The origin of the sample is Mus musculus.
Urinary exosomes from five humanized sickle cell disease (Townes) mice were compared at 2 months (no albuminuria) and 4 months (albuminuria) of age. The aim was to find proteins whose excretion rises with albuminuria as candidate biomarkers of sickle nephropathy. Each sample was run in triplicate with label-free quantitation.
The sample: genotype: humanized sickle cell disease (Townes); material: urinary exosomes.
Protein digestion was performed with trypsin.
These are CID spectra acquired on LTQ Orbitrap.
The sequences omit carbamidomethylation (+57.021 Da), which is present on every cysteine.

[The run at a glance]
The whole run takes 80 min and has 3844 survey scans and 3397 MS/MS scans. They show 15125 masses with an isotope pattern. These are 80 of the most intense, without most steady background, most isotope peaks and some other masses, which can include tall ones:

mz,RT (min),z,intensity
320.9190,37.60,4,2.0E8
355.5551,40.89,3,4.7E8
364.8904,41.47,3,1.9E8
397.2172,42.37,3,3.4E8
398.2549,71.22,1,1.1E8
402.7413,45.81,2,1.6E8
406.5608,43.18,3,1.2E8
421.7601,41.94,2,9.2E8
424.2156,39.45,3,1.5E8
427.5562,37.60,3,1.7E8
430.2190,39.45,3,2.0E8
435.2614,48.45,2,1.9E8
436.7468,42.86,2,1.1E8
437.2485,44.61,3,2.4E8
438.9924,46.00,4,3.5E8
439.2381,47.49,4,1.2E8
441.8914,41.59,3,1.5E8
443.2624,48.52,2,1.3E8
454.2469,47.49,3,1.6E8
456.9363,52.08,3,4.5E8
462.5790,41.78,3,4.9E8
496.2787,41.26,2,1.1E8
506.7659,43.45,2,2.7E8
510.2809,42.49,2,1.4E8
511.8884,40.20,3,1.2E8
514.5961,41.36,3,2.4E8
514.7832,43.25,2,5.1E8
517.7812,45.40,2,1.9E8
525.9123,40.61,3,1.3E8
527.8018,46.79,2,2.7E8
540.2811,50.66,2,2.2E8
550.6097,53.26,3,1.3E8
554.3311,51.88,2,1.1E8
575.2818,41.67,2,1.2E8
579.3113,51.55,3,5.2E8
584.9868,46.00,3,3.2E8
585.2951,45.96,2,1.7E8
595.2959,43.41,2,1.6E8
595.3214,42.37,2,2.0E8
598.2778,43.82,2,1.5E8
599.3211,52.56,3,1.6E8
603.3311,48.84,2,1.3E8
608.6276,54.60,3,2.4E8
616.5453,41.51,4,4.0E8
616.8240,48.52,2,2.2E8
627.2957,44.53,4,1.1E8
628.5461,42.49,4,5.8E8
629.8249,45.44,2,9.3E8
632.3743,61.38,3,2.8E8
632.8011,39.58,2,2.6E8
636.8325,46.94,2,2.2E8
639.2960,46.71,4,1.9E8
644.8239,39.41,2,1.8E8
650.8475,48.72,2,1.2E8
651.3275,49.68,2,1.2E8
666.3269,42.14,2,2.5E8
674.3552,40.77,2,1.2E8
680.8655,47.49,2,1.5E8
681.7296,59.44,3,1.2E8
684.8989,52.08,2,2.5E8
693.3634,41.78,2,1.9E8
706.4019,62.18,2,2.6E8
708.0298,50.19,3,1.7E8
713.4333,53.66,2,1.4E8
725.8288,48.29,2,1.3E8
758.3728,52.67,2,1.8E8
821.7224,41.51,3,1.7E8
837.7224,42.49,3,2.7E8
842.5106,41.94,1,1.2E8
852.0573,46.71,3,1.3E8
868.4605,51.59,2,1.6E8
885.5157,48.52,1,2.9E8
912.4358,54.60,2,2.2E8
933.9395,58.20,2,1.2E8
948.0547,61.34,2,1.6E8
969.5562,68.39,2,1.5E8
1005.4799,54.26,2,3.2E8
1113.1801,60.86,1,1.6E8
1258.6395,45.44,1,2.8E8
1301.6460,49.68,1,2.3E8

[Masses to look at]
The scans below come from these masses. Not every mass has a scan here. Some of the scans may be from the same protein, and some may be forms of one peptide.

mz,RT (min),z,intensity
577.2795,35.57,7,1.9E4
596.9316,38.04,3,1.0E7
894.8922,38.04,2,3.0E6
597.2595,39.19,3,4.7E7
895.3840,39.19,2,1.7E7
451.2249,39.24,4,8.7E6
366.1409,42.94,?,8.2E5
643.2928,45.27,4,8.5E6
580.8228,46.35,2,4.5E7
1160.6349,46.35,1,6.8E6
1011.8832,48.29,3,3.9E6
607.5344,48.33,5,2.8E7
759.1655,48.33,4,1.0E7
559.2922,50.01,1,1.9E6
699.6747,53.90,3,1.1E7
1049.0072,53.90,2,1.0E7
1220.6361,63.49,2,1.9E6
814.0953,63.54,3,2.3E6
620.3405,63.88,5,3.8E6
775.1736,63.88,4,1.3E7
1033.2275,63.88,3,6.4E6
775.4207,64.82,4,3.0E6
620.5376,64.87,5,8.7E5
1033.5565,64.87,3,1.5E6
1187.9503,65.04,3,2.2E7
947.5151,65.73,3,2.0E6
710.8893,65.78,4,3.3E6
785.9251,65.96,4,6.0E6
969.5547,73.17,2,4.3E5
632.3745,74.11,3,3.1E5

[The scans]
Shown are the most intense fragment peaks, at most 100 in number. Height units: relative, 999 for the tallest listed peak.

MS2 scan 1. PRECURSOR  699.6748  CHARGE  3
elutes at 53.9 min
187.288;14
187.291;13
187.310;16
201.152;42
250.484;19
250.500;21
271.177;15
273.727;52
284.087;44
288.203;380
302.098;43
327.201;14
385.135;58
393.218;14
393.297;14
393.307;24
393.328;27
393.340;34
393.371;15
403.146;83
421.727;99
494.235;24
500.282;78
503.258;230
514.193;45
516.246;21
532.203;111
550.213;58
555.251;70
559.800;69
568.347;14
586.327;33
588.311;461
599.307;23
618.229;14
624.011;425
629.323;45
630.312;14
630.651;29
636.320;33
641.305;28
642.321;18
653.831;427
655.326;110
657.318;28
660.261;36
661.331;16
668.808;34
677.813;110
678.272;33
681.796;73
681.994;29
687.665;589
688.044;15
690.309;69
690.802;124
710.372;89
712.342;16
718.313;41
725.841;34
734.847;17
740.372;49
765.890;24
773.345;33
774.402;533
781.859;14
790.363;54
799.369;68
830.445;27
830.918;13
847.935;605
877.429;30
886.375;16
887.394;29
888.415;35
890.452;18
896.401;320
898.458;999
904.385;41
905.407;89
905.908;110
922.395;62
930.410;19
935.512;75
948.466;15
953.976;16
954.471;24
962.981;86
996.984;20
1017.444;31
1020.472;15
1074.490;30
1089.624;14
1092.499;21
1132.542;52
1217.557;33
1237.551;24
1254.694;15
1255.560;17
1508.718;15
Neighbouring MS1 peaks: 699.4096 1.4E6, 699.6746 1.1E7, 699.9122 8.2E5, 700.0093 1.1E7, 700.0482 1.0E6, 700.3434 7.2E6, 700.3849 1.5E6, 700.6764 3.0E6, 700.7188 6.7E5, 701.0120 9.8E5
Candidate: DGETFQLMGLYGREPDLR [very strong]
From: a variant or close relative of Major urinary protein 11 (Mup11, P04938)
Identified fragments: 288.20 (y2), 500.28 (y4), 629.32 (y5), 393.22 (y6++), 421.73 (y7++), 503.26 (y8++), 559.80 (y9++), 588.31 (y10++), 653.83 (y11++), 710.37 (y12++), 774.40 (y13++), 847.94 (y14++), 898.46 (y15++), 599.31 (y15+++), 962.98 (y16++), 642.32 (y16+++), 661.33 (y17+++), 302.10 (b3), 403.15 (b4), 550.21 (b5), 678.27 (b6), 922.40 (b8), 1092.50 (b10), 1255.56 (b11), 734.85 (b13++), 799.37 (b14++), 905.41 (b16++), 271.18 (y2-NH3), 765.89 (y13-NH3++), 953.98 (y16-H2O++), 954.47 (y16-NH3++), 284.09 (b3-H2O), 385.14 (b4-H2O), 532.20 (b5-H2O), 660.26 (b6-H2O), 773.35 (b7-H2O), 904.39 (b8-H2O), 1074.49 (b10-H2O), 1237.55 (b11-H2O), 725.84 (b13-H2O++), 790.36 (b14-H2O++), 896.40 (b16-H2O++), 905.91 (b16++ isotope)

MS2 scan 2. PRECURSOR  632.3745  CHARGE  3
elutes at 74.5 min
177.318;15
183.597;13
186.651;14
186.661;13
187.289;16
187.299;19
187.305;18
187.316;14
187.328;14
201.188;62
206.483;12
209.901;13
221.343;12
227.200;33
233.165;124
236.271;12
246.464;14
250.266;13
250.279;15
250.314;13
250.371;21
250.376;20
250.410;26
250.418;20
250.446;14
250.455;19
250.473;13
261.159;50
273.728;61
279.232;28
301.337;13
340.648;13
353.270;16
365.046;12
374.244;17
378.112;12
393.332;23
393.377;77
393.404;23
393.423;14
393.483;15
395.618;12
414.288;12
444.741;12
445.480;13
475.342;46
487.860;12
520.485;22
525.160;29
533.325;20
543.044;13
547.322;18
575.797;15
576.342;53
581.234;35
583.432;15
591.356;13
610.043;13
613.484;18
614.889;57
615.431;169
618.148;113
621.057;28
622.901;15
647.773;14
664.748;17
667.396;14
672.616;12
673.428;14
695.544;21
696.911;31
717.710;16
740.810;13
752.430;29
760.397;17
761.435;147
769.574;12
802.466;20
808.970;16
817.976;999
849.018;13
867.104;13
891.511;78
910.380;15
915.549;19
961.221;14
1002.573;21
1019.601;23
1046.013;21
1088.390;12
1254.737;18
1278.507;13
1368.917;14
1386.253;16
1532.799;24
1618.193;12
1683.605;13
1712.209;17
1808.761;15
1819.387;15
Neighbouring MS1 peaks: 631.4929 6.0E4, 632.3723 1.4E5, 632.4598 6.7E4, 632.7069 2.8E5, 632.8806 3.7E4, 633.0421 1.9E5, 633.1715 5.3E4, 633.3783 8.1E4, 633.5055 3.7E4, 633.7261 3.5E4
Candidate: LFLEQIHVLENSLVLK [very strong]
From: Major urinary protein 11 (Mup11, P04938) (or a close relative)
Identified fragments: 673.43 (y6), 802.47 (y7), 915.55 (y8), 576.34 (y10++), 696.91 (y12++), 761.44 (y13++), 817.98 (y14++), 891.51 (y15++), 261.16 (b2), 374.24 (b3), 547.32 (b9++), 752.43 (y13-H2O++), 808.97 (y14-H2O++), 233.17 (a2)

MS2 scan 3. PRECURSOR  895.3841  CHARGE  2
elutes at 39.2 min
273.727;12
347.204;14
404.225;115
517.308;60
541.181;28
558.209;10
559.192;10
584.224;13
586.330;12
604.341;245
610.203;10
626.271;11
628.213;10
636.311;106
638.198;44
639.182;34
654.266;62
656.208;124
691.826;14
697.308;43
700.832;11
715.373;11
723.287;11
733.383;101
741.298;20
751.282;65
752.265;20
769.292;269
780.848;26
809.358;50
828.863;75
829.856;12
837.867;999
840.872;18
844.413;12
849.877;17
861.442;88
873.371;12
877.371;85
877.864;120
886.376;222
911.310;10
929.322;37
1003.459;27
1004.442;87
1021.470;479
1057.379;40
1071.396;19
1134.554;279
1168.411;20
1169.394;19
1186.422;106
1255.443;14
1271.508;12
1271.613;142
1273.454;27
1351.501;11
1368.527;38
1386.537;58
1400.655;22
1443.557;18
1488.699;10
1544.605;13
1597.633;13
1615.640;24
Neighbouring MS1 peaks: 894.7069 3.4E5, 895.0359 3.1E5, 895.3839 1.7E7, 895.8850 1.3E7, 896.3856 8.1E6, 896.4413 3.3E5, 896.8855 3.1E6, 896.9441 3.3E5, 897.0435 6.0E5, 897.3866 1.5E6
Candidate: N[Deamidated]GGCEHICQESLGTAR [very strong]
From: Pro-epidermal growth factor (Egf, P01132)
Identified fragments: 347.20 (y3), 404.23 (y4), 517.31 (y5), 604.34 (y6), 733.38 (y7), 861.44 (y8), 1021.47 (y9), 1134.55 (y10), 1271.61 (y11), 636.31 (y11++), 1400.66 (y12), 700.83 (y12++), 780.85 (y13++), 809.36 (y14++), 837.87 (y15++), 656.21 (b6), 769.29 (b7), 929.32 (b8), 1057.38 (b9), 1186.42 (b10), 1273.45 (b11), 1386.54 (b12), 1443.56 (b13), 1544.61 (b14), 1615.64 (b15), 586.33 (y6-H2O), 715.37 (y7-H2O), 844.41 (y8-NH3), 1003.46 (y9-H2O), 1004.44 (y9-NH3), 691.83 (y12-H2O++), 828.86 (y15-H2O++), 638.20 (b6-H2O), 639.18 (b6-NH3), 751.28 (b7-H2O), 752.27 (b7-NH3), 911.31 (b8-H2O), 1168.41 (b10-H2O), 1169.39 (b10-NH3), 1255.44 (b11-H2O), 1368.53 (b12-H2O), 1597.63 (b15-H2O), 628.21 (a6), 741.30 (a7), 886.38 (p-H2O++)

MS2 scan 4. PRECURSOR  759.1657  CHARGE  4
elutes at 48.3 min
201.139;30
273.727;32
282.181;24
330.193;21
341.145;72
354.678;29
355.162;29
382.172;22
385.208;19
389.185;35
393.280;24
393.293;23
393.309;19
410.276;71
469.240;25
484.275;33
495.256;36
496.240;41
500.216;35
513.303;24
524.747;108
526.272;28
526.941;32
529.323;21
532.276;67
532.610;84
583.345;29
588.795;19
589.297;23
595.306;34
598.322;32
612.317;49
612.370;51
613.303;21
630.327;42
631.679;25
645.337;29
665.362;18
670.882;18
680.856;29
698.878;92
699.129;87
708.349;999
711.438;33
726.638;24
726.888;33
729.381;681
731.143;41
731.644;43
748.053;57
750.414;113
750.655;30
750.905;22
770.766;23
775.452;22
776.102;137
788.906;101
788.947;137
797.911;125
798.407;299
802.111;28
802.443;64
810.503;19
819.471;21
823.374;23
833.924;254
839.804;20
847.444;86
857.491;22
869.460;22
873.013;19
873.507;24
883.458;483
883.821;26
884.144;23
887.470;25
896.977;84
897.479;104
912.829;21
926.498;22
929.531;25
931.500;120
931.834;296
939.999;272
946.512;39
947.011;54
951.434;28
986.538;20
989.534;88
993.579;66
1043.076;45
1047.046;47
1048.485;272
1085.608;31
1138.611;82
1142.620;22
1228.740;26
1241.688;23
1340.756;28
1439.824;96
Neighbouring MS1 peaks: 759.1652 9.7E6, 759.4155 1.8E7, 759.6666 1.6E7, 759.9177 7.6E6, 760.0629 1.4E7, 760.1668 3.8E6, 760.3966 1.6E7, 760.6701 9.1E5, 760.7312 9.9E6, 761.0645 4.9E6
Candidate: LQGSMLKPSSLVVVHPLAKPGADPCLYR [very strong]
From: Pro-epidermal growth factor (Egf, P01132)
Identified fragments: 708.35 (y5), 354.68 (y5++), 823.37 (y6), 951.43 (y8), 1048.49 (y9), 524.75 (y9++), 588.80 (y10++), 680.86 (y12++), 729.38 (y13++), 797.91 (y14++), 532.28 (y14+++), 847.44 (y15++), 896.98 (y16++), 598.32 (y16+++), 946.51 (y17++), 1138.61 (y21++), 802.11 (y22+++), 839.80 (y23+++), 931.50 (y26+++), 698.88 (y26++++), 630.33 (b6), 1142.62 (b11), 1241.69 (b12), 1340.76 (b13), 670.88 (b13++), 1439.82 (b14), 788.95 (b15++), 929.53 (b18++), 993.58 (b19++), 776.10 (b23+++), 788.91 (y14-H2O++), 500.22 (b5-NH3), 612.32 (b6-H2O), 613.30 (b6-NH3), 282.18 (int(PLA)), 341.15 (int(PGAD)), 385.21 (int(PSSL)), 389.19 (int(GSML)), 410.28 (int(PLAK)), 484.28 (int(PSSLV)), 583.35 (int(PSSLVV)), 532.61 (y14+++ isotope), 589.30 (y10++ isotope), 699.13 (y26++++ isotope), 802.44 (y22+++ isotope), 897.48 (y16++ isotope), 931.83 (y26+++ isotope), 947.01 (y17++ isotope)

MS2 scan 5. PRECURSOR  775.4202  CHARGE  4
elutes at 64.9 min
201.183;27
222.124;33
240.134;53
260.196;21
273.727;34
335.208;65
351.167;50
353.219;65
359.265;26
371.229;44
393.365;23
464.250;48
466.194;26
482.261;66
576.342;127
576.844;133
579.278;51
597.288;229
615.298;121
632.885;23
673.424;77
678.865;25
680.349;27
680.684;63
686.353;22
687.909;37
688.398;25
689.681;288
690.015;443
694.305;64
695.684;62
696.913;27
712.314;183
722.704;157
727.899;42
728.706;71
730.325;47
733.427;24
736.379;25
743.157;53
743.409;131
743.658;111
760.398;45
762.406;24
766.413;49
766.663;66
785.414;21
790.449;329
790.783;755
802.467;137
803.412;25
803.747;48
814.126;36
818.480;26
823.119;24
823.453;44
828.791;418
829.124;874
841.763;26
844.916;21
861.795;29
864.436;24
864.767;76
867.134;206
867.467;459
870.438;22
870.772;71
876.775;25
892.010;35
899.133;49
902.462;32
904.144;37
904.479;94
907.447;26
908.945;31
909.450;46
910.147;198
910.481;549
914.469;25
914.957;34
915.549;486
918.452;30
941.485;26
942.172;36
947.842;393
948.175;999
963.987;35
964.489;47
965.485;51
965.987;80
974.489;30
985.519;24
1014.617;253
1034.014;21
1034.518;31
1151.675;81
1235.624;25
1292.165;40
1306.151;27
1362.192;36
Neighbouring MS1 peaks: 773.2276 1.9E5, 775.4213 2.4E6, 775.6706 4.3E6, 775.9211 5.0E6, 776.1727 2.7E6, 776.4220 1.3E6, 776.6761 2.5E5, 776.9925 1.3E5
Relative to scan 2, this peptide measures about 1203.55 Da heavier. Shared peaks include scan 2's y6, y7, y8, y10++ and y12++.
Candidate: EKIEDN[Deamidated]GNFRLFLEQIHVLENSLVLK [very strong]
From: Major urinary protein 11 (Mup11, P04938) (or a close relative)
Identified fragments: 260.20 (y2), 359.27 (y3), 673.42 (y6), 802.47 (y7), 915.55 (y8), 1014.62 (y9), 1151.68 (y10), 576.34 (y10++), 632.89 (y11++), 696.91 (y12++), 733.43 (y18+++), 790.45 (y20+++), 828.79 (y21+++), 867.13 (y22+++), 910.15 (y23+++), 947.84 (y24+++), 743.16 (y25++++), 371.23 (b3), 615.30 (b5), 730.33 (b6), 974.49 (b16++), 695.68 (b17+++), 728.71 (b18+++), 687.91 (y12-H2O++), 688.40 (y12-NH3++), 240.13 (b2-H2O), 353.22 (b3-H2O), 482.26 (b4-H2O), 597.29 (b5-H2O), 712.31 (b6-H2O), 844.92 (b14-H2O++), 908.95 (b15-H2O++), 965.49 (b16-H2O++), 965.99 (b16-NH3++), 1034.01 (b17-H2O++), 1034.52 (b17-NH3++), 1362.19 (b23-NH3++), 576.84 (y10++ isotope), 743.41 (y25++++ isotope), 743.66 (y25++++ 2nd isotope), 790.78 (y20+++ isotope), 829.12 (y21+++ isotope), 867.47 (y22+++ isotope), 909.45 (b15-H2O++ isotope), 910.48 (y23+++ isotope), 948.18 (y24+++ isotope)

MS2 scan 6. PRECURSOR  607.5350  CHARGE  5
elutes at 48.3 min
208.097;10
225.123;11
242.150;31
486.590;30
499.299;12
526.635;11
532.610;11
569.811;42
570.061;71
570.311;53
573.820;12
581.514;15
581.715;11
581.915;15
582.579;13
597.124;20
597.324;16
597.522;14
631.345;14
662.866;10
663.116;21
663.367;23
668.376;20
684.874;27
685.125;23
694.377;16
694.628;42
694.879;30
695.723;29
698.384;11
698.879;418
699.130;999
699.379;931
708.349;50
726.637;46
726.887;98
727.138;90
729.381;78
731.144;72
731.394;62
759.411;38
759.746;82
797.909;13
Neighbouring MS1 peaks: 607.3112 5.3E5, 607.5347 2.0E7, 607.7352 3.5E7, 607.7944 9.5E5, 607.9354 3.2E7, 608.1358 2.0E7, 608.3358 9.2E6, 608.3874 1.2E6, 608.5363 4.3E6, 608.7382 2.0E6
Same neutral mass as scan 4, at another charge and at about the same time. Shared peaks include that scan's y5, y13++ and y14++.
Candidate: LQGSMLKPSSLVVVHPLAKPGADPCLYR [weak]
From: Pro-epidermal growth factor (Egf, P01132), if the peptide is right
Identified fragments: 708.35 (y5), 729.38 (y13++), 486.59 (y13+++), 797.91 (y14++), 631.35 (y17+++), 759.41 (y21+++), 242.15 (b2), 225.12 (b2-NH3), 759.75 (y21+++ isotope)

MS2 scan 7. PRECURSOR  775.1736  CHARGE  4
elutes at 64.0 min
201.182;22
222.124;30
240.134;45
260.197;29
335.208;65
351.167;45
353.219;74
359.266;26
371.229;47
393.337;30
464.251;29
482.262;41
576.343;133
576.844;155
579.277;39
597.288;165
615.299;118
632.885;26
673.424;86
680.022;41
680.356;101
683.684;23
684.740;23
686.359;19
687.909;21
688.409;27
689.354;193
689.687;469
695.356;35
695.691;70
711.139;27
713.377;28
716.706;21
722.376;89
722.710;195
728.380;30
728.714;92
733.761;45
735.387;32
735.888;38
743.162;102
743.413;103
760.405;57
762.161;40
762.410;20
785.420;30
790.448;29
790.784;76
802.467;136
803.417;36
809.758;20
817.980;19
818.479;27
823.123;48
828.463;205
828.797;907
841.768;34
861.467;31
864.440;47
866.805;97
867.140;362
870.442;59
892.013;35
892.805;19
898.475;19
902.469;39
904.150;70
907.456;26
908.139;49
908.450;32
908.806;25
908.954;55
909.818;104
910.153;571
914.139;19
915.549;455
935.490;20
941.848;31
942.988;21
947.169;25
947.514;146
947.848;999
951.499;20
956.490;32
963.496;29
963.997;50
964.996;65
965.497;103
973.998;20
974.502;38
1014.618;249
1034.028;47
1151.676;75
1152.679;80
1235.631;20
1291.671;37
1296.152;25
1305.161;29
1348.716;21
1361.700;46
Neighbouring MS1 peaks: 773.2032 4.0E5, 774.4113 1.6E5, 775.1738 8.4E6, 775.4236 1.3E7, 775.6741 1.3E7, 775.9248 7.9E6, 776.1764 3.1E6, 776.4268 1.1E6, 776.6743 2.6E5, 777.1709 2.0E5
Relative to scan 5, the neutral mass is about 0.99 Da lighter. Shared peaks include scan 5's y6, y7, y8, y9, y10, y10++, y11++ and y20+++. Moved by the same mass, divided by the ion's charge: that scan's b16++ to 974.00, b17+++ to 695.36, b18+++ to 728.38, y21+++ to 828.46, y22+++ to 866.81.
Candidate: EKIEDNGNFRLFLEQIHVLENSLVLK [very strong]
From: Major urinary protein 11 (Mup11, P04938) (or a close relative)
Identified fragments: 260.20 (y2), 359.27 (y3), 673.42 (y6), 802.47 (y7), 915.55 (y8), 1014.62 (y9), 1151.68 (y10), 576.34 (y10++), 632.89 (y11++), 817.98 (y14++), 790.45 (y20+++), 828.46 (y21+++), 866.81 (y22+++), 909.82 (y23+++), 947.51 (y24+++), 371.23 (b3), 615.30 (b5), 974.00 (b16++), 695.36 (b17+++), 728.38 (b18+++), 687.91 (y12-H2O++), 240.13 (b2-H2O), 353.22 (b3-H2O), 482.26 (b4-H2O), 597.29 (b5-H2O), 908.45 (b15-H2O++), 908.95 (b15-NH3++), 965.00 (b16-H2O++), 965.50 (b16-NH3++), 1305.16 (b22-NH3++), 1361.70 (b23-NH3++), 576.84 (y10++ isotope), 688.41 (y12-H2O++ isotope), 695.69 (b17+++ isotope), 790.78 (y20+++ isotope), 818.48 (y14++ isotope), 974.50 (b16++ isotope), 1152.68 (y10 isotope)

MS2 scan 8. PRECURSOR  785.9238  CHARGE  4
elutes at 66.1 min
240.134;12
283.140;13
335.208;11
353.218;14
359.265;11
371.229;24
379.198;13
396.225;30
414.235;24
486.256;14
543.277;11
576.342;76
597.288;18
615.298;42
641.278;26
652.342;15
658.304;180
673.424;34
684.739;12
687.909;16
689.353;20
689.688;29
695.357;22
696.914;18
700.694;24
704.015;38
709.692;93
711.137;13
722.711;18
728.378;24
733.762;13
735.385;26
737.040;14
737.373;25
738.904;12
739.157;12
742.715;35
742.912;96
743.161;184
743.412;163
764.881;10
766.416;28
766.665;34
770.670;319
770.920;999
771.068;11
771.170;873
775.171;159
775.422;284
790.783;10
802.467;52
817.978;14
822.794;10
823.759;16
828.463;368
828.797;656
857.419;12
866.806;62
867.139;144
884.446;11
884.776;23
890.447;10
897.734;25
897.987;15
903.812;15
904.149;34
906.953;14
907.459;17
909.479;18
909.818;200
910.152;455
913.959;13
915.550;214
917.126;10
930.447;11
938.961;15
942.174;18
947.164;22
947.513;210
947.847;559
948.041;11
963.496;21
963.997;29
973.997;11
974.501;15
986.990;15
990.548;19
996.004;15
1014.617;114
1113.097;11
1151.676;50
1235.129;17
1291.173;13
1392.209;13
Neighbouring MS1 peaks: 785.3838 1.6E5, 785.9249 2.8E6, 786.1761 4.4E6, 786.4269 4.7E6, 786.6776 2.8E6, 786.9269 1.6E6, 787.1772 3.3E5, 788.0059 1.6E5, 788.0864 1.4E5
Candidate: [Carbamyl]-EKIEDNGNFRLFLEQIHVLENSLVLK [weak] or EK[Carbamyl]IEDNGNFRLFLEQIHVLENSLVLK [very weak]
From: Major urinary protein 11 (Mup11, P04938) (or a close relative), if the peptide is right
Identified fragments under the best match: 359.27 (y3), 673.42 (y6), 802.47 (y7), 915.55 (y8), 1014.62 (y9), 1151.68 (y10), 576.34 (y10++), 696.91 (y12++), 817.98 (y14++), 828.46 (y21+++), 866.81 (y22+++), 909.82 (y23+++), 947.51 (y24+++), 742.91 (y25++++), 414.24 (b3), 543.28 (b4), 658.30 (b5), 938.96 (b15++), 709.69 (b17+++), 742.72 (b18+++), 890.45 (b22+++), 687.91 (y12-H2O++), 283.14 (b2-H2O), 396.23 (b3-H2O), 641.28 (b5-NH3), 930.45 (b15-NH3++), 986.99 (b16-NH3++), 353.22 (int(KIE-H2O)), 371.23 (int(KIE)), 486.26 (int(KIED)), 743.16 (y25++++ isotope), 743.41 (y25++++ 2nd isotope), 828.80 (y21+++ isotope), 867.14 (y22+++ isotope), 910.15 (y23+++ isotope), 947.85 (y24+++ isotope)

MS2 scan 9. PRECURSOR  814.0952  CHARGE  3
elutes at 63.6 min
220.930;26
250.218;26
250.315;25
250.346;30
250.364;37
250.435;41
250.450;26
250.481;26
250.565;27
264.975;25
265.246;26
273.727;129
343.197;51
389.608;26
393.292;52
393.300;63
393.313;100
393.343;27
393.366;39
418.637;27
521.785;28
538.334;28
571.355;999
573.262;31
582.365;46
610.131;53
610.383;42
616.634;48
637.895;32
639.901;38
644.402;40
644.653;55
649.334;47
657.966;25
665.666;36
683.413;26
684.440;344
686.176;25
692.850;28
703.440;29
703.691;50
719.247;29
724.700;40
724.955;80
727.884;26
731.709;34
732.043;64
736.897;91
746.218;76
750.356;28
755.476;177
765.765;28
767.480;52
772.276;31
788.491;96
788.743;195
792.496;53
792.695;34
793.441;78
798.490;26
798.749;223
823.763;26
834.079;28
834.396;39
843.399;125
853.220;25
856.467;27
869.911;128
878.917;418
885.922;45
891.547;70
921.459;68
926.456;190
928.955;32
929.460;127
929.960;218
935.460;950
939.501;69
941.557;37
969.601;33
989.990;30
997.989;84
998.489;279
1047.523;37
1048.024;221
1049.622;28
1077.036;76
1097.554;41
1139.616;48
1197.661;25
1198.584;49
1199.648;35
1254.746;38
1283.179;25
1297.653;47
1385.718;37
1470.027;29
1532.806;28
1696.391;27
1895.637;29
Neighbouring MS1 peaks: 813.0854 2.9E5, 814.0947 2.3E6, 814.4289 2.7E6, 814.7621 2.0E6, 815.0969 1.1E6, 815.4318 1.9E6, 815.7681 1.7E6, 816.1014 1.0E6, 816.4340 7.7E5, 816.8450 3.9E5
Candidate: SLAVFEDHLWVSDWAIPSVIR [strong]
From: Pro-epidermal growth factor (Egf, P01132)
Identified fragments: 571.36 (y5), 684.44 (y6), 755.48 (y7), 941.56 (y8), 1198.58 (b10), 1297.65 (b11), 649.33 (b11++), 692.85 (b12++), 750.36 (b13++), 843.40 (b14++), 878.92 (b15++), 935.46 (b16++), 1077.04 (b19++), 834.40 (b14-H2O++), 869.91 (b15-H2O++), 926.46 (b16-H2O++)

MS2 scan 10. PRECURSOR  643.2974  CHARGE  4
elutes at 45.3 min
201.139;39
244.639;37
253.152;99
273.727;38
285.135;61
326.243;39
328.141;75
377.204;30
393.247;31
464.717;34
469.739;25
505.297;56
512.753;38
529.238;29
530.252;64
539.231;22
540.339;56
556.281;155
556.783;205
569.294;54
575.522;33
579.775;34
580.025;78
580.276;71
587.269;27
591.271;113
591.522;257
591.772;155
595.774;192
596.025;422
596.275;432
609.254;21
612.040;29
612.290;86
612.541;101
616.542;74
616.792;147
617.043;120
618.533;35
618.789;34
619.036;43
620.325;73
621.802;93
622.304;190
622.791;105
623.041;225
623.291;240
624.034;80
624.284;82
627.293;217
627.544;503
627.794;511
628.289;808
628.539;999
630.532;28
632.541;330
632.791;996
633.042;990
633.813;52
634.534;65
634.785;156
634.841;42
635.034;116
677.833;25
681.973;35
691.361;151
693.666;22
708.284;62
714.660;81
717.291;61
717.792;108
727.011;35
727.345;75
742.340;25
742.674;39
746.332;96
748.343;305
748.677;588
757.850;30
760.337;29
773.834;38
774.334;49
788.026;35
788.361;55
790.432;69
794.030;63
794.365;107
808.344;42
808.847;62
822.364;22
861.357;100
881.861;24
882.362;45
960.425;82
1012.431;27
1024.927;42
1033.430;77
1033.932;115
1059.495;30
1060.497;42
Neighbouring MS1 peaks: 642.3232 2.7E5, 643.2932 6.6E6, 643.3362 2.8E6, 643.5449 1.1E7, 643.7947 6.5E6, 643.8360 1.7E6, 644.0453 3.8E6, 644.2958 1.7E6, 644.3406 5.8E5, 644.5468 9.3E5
Candidate: none found

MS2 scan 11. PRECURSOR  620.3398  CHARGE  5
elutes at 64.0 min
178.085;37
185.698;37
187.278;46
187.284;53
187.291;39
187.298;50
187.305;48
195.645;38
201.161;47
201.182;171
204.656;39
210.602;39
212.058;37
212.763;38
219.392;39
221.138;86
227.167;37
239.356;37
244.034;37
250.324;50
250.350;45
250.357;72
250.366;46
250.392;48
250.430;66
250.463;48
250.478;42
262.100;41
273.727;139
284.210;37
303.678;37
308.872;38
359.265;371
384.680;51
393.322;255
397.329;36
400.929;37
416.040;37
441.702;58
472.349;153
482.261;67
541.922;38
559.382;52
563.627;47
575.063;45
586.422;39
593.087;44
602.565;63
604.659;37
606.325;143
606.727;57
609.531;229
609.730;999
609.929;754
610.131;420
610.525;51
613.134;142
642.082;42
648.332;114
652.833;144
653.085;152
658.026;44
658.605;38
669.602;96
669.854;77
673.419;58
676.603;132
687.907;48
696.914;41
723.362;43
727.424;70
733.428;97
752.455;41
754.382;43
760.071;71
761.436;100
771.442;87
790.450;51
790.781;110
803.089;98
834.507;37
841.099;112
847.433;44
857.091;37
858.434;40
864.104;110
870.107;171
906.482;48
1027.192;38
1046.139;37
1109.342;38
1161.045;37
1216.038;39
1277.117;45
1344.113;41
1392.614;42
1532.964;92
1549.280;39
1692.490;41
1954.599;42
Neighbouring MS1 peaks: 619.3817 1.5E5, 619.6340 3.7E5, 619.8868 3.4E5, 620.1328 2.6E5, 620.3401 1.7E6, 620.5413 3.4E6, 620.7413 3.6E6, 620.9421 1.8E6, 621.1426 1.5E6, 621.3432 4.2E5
The same neutral mass as scan 7, in a different charge state and at about the same time. Shared peaks include that scan's y3, y6 and y20+++.
Candidate: EKIEDNGNFRLFLEQIHVLENSLVLK [strong]
From: Major urinary protein 11 (Mup11, P04938) (or a close relative)
Identified fragments: 359.27 (y3), 472.35 (y4), 559.38 (y5), 673.42 (y6), 696.91 (y12++), 761.44 (y13++), 733.43 (y18+++), 771.44 (y19+++), 790.45 (y20+++), 687.91 (y12-H2O++), 482.26 (b4-H2O), 384.68 (b7-H2O++), 441.70 (b8-H2O++), 723.36 (b12-H2O++), 790.78 (y20+++ isotope)

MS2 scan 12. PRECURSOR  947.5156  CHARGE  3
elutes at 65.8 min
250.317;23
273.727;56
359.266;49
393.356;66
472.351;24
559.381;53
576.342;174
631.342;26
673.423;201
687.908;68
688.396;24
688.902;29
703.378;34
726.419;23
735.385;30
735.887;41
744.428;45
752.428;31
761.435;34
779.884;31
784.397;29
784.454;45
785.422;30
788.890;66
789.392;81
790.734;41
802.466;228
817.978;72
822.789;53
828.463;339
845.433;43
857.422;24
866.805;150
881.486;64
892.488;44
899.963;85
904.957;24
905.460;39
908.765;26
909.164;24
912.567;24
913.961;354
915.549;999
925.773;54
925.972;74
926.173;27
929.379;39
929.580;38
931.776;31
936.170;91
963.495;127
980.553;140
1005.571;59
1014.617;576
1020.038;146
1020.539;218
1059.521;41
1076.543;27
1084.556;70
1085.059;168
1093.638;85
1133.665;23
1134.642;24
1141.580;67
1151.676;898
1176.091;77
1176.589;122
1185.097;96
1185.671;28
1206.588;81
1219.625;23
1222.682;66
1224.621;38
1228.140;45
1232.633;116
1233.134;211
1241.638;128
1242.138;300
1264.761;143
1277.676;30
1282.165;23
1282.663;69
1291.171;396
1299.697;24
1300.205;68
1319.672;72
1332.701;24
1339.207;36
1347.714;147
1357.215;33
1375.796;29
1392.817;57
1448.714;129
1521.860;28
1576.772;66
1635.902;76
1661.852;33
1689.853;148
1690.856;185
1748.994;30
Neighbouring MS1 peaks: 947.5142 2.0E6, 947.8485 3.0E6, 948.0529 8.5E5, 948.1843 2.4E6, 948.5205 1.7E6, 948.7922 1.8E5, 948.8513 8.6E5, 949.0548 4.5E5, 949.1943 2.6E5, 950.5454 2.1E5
Against scan 11, this peptide measures about 257.14 Da lighter. The peaks in common include scan 11's y3, y4, y5, y6 and y13++.
Candidate: IEDNGNFRLFLEQIHVLENSLVLK [very strong]
From: Major urinary protein 11 (Mup11, P04938) (or a close relative)
Identified fragments: 359.27 (y3), 472.35 (y4), 559.38 (y5), 673.42 (y6), 802.47 (y7), 915.55 (y8), 1014.62 (y9), 1151.68 (y10), 576.34 (y10++), 1264.76 (y11), 1392.82 (y12), 1521.86 (y13), 761.44 (y13++), 817.98 (y14++), 828.46 (y21+++), 1299.70 (y22++), 866.81 (y22+++), 1059.52 (b9), 1206.59 (b10), 1319.67 (b11), 1448.71 (b12), 1576.77 (b13), 788.89 (b13++), 1689.85 (b14), 845.43 (b14++), 913.96 (b15++), 963.50 (b16++), 1020.04 (b17++), 1084.56 (b18++), 1141.58 (b19++), 1185.10 (b20++), 1241.64 (b21++), 1291.17 (b22++), 1347.71 (b23++), 784.45 (y7-H2O), 1133.67 (y10-H2O), 1134.64 (y10-NH3), 1375.80 (y12-NH3), 687.91 (y12-H2O++), 688.40 (y12-NH3++), 752.43 (y13-H2O++), 779.88 (b13-H2O++), 904.96 (b15-H2O++), 1176.09 (b20-H2O++), 1176.59 (b20-NH3++), 1232.63 (b21-H2O++), 1233.13 (b21-NH3++), 1282.17 (b22-H2O++), 1282.66 (b22-NH3++), 1339.21 (b23-NH3++), 1661.85 (a14), 688.90 (y12-NH3++ isotope), 789.39 (b13++ isotope), 905.46 (b15-H2O++ isotope), 1020.54 (b17++ isotope), 1085.06 (b18++ isotope), 1242.14 (b21++ isotope), 1300.21 (y22++ isotope), 1690.86 (b14 isotope)

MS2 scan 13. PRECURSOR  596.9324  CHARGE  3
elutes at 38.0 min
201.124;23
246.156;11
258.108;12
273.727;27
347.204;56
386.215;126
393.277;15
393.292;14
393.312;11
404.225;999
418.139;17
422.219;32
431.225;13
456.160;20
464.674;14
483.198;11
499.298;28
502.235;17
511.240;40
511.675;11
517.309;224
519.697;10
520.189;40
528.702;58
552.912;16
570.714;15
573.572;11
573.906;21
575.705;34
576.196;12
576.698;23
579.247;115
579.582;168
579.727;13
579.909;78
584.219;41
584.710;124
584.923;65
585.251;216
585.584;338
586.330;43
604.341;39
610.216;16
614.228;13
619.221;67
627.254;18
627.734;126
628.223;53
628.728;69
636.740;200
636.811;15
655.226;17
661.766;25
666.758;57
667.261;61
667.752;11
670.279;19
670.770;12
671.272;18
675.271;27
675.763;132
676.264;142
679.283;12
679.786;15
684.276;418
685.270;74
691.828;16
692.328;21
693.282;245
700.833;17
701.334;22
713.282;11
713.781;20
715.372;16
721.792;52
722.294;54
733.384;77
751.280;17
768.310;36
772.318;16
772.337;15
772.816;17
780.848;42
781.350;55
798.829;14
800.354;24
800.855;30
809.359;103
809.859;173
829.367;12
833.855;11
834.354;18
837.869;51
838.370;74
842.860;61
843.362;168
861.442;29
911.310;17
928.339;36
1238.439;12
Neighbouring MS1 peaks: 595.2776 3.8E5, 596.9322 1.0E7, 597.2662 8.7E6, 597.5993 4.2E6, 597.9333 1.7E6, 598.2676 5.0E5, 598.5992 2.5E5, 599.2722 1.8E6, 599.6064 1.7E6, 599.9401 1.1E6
Relative to scan 3, this peptide measures about 0.98 Da lighter. Recurring here: that scan's y5, y6, y7, y8, y12++, y13++, y14++ and y15++. Shifted by that mass: scan 3's b6 to 655.23, b7 to 768.31, b8 to 928.34.
Candidate: NGGCEHICQESLGTAR [very strong]
From: Pro-epidermal growth factor (Egf, P01132)
Identified fragments: 246.16 (y2), 347.20 (y3), 404.23 (y4), 517.31 (y5), 604.34 (y6), 733.38 (y7), 861.44 (y8), 431.23 (y8++), 511.24 (y9++), 700.83 (y12++), 780.85 (y13++), 809.36 (y14++), 837.87 (y15++), 655.23 (b6), 768.31 (b7), 928.34 (b8), 464.67 (b8++), 528.70 (b9++), 636.74 (b11++), 693.28 (b12++), 721.79 (b13++), 772.32 (b14++), 386.22 (y4-H2O), 499.30 (y5-H2O), 586.33 (y6-H2O), 715.37 (y7-H2O), 422.22 (y8-H2O++), 502.24 (y9-H2O++), 691.83 (y12-H2O++), 772.34 (y13-NH3++), 800.35 (y14-H2O++), 751.28 (b7-NH3), 911.31 (b8-NH3), 456.16 (b8-NH3++), 519.70 (b9-H2O++), 520.19 (b9-NH3++), 584.22 (b10-H2O++), 584.71 (b10-NH3++), 627.73 (b11-H2O++), 628.22 (b11-NH3++), 684.28 (b12-H2O++), 713.28 (b13-NH3++), 798.83 (b15-H2O++), 201.12 (int(SL)), 258.11 (int(QE)), 418.14 (int(CQE)), 628.73 (b11-NH3++ isotope), 692.33 (y12-H2O++ isotope), 701.33 (y12++ isotope), 713.78 (b13-NH3++ isotope), 722.29 (b13++ isotope), 772.82 (b14++ isotope), 781.35 (y13++ isotope), 800.86 (y14-H2O++ isotope), 809.86 (y14++ isotope), 838.37 (y15++ isotope)

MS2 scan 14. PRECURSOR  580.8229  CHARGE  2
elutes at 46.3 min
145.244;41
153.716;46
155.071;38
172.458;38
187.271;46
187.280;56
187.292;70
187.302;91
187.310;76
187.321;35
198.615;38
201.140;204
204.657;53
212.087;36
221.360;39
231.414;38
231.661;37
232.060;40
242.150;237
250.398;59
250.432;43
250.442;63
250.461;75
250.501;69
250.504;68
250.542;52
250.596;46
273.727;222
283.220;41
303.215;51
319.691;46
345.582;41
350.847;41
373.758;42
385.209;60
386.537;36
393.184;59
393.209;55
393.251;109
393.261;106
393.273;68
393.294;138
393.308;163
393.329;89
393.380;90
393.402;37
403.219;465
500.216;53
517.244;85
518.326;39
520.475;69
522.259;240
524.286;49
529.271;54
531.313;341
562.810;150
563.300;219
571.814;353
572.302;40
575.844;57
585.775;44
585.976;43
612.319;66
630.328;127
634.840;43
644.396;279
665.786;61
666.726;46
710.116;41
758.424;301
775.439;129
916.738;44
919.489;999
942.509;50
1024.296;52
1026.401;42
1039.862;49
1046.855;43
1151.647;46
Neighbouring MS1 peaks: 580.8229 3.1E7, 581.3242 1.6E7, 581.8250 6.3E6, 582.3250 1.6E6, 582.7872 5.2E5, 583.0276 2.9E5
Candidate: LQGSMLKPSSL [very strong]
From: Pro-epidermal growth factor (Egf, P01132)
Identified fragments: 403.22 (y4), 531.31 (y5), 644.40 (y6), 775.44 (y7), 919.49 (y9), 242.15 (b2), 517.24 (b5), 630.33 (b6), 758.42 (b7), 942.51 (b9), 385.21 (y4-H2O), 500.22 (b5-NH3), 612.32 (b6-H2O), 571.81 (p-H2O++), 572.30 (p-NH3++)

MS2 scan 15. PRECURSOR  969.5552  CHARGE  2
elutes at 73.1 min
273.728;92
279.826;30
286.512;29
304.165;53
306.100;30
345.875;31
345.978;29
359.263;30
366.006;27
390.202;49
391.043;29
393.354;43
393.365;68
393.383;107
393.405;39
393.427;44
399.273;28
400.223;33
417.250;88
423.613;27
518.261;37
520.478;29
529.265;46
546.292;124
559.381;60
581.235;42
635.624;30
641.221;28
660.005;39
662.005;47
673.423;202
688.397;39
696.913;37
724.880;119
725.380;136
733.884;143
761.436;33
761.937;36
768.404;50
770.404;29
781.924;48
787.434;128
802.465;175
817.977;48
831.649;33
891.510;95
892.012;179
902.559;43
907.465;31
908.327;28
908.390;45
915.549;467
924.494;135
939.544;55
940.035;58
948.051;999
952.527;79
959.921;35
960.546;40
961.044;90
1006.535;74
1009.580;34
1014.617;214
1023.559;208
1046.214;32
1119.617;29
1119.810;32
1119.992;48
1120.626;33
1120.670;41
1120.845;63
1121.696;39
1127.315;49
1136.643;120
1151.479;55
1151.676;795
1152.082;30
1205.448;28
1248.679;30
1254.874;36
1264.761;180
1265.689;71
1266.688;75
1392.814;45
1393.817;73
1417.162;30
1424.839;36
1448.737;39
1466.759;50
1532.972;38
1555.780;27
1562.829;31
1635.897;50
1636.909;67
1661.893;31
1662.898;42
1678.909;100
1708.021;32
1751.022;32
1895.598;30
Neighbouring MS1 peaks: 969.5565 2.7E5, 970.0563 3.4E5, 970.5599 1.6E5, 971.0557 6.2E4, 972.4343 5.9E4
Against scan 2, the neutral mass is about 42.99 Da heavier. Recurring here: that scan's y6, y7, y8, y12++, y13++, y14++ and y15++.
Candidate: [Carbamyl]-LFLEQIHVLENSLVLK [moderate]
From: Major urinary protein 11 (Mup11, P04938) (or a close relative), if the peptide is right
Identified fragments: 359.26 (y3), 559.38 (y5), 673.42 (y6), 802.47 (y7), 915.55 (y8), 1014.62 (y9), 1151.68 (y10), 1264.76 (y11), 1392.81 (y12), 696.91 (y12++), 761.44 (y13++), 817.98 (y14++), 891.51 (y15++), 304.17 (b2), 417.25 (b3), 546.29 (b4), 787.43 (b6), 924.49 (b7), 1023.56 (b8), 1136.64 (b9), 1265.69 (b10), 1466.76 (b12), 733.88 (b12++), 1678.91 (b14), 688.40 (y12-NH3++), 770.40 (b6-NH3), 907.47 (b7-NH3), 1006.54 (b8-NH3), 1119.62 (b9-NH3), 724.88 (b12-H2O++), 1562.83 (b13-NH3), 1661.89 (b14-NH3), 960.55 (p-H2O++), 961.04 (p-NH3++), 390.20 (int(FLE)), 518.26 (int(FLEQ)), 725.38 (b12-H2O++ isotope), 761.94 (y13++ isotope), 892.01 (y15++ isotope), 1120.63 (b9-NH3 isotope), 1266.69 (b10 isotope), 1393.82 (y12 isotope), 1662.90 (b14-NH3 isotope)

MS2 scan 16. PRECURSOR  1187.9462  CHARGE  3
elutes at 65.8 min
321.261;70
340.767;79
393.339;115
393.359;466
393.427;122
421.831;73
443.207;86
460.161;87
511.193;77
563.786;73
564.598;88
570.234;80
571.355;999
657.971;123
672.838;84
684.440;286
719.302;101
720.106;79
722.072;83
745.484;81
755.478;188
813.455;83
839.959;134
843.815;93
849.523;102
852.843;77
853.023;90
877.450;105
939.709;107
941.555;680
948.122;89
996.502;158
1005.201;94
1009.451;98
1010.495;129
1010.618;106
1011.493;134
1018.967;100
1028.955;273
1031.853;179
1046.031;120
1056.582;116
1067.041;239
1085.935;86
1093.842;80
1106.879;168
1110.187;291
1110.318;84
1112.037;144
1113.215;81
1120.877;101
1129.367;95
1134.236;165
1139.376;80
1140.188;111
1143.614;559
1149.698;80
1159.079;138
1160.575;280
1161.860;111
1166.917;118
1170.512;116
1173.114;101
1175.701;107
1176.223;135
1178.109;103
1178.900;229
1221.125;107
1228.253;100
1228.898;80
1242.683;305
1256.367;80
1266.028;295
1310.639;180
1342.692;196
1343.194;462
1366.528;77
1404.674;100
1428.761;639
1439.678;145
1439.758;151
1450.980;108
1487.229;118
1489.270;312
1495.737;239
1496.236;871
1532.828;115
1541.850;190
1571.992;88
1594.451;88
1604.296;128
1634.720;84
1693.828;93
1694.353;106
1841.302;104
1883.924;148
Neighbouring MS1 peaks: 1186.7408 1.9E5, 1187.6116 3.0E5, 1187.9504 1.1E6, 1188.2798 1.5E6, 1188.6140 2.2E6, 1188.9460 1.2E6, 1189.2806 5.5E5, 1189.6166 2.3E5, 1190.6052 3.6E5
Candidate: LIQNDVGHPFSLAVFEDHLWVSDWAIPSVIR at M+1 [weak] or LIQN[Deamidated]DVGHPFSLAVFEDHLWVSDWAIPSVIR [very weak]
From: Pro-epidermal growth factor (Egf, P01132), if the peptide is right
Identified fragments under the best match: 571.36 (y5), 684.44 (y6), 755.48 (y7), 941.56 (y8), 1056.58 (y9), 1143.61 (y10), 1242.68 (y11), 1428.76 (y12), 1541.85 (y13), 839.96 (y14++), 1342.69 (y23++), 1489.27 (y26++), 877.45 (b8), 1010.50 (b18++), 1067.04 (b19++), 1310.64 (b23++), 1495.74 (b26++), 1487.23 (b26-NH3++), 1343.19 (y23++ isotope), 1496.24 (b26++ isotope)

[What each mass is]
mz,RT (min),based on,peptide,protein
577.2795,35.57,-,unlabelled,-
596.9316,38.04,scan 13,NGGCEHICQESLGTAR,Egf
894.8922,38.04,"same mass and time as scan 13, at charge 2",NGGCEHICQESLGTAR,Egf
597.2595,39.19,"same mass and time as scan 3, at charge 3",N[Deamidated]GGCEHICQESLGTAR,Egf
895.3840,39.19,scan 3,N[Deamidated]GGCEHICQESLGTAR,Egf
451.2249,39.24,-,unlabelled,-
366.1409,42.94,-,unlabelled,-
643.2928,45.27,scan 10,unlabelled,-
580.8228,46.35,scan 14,LQGSMLKPSSL,Egf
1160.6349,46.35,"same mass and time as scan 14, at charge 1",LQGSMLKPSSL,Egf
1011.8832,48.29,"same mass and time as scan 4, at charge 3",LQGSMLKPSSLVVVHPLAKPGADPCLYR,Egf
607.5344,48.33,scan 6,LQGSMLKPSSLVVVHPLAKPGADPCLYR (uncertain),"Egf, if the peptide is right"
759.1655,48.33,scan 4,LQGSMLKPSSLVVVHPLAKPGADPCLYR,Egf
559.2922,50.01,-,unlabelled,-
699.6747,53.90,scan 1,DGETFQLMGLYGREPDLR,a variant or close relative of Mup11
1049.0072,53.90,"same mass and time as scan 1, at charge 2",DGETFQLMGLYGREPDLR,a variant or close relative of Mup11
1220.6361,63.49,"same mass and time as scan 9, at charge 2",SLAVFEDHLWVSDWAIPSVIR,Egf
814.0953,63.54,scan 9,SLAVFEDHLWVSDWAIPSVIR,Egf
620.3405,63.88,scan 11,EKIEDNGNFRLFLEQIHVLENSLVLK,Mup11 (or a close relative)
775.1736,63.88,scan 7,EKIEDNGNFRLFLEQIHVLENSLVLK,Mup11 (or a close relative)
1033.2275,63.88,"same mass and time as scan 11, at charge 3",EKIEDNGNFRLFLEQIHVLENSLVLK,Mup11 (or a close relative)
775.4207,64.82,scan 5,EKIEDN[Deamidated]GNFRLFLEQIHVLENSLVLK,Mup11 (or a close relative)
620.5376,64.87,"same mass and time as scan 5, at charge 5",EKIEDN[Deamidated]GNFRLFLEQIHVLENSLVLK,Mup11 (or a close relative)
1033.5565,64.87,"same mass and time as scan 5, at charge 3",EKIEDN[Deamidated]GNFRLFLEQIHVLENSLVLK,Mup11 (or a close relative)
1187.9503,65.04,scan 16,LIQNDVGHPFSLAVFEDHLWVSDWAIPSVIR at M+1 (uncertain),"Egf, if the peptide is right"
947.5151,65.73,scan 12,IEDNGNFRLFLEQIHVLENSLVLK,Mup11 (or a close relative)
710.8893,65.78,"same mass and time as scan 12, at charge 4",IEDNGNFRLFLEQIHVLENSLVLK,Mup11 (or a close relative)
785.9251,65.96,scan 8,[Carbamyl]-EKIEDNGNFRLFLEQIHVLENSLVLK (only a guess),"Mup11 (or a close relative), if the peptide is right"
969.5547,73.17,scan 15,[Carbamyl]-LFLEQIHVLENSLVLK (uncertain),"Mup11 (or a close relative), if the peptide is right"
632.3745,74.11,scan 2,LFLEQIHVLENSLVLK,Mup11 (or a close relative)

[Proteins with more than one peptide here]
- Scans 1, 2, 5, 7, 11 and 12: 4 peptides of Major urinary protein 11 (Mup11, P04938) or of its close relatives. Scans 8 and 15 may belong here too.
- Scans 3, 4, 9, 13 and 14: 4 peptides of Pro-epidermal growth factor (Egf, P01132). These scans cover residues 695-715 and 727-770 of its 1217 residues. Scans 6 and 16 may belong here too.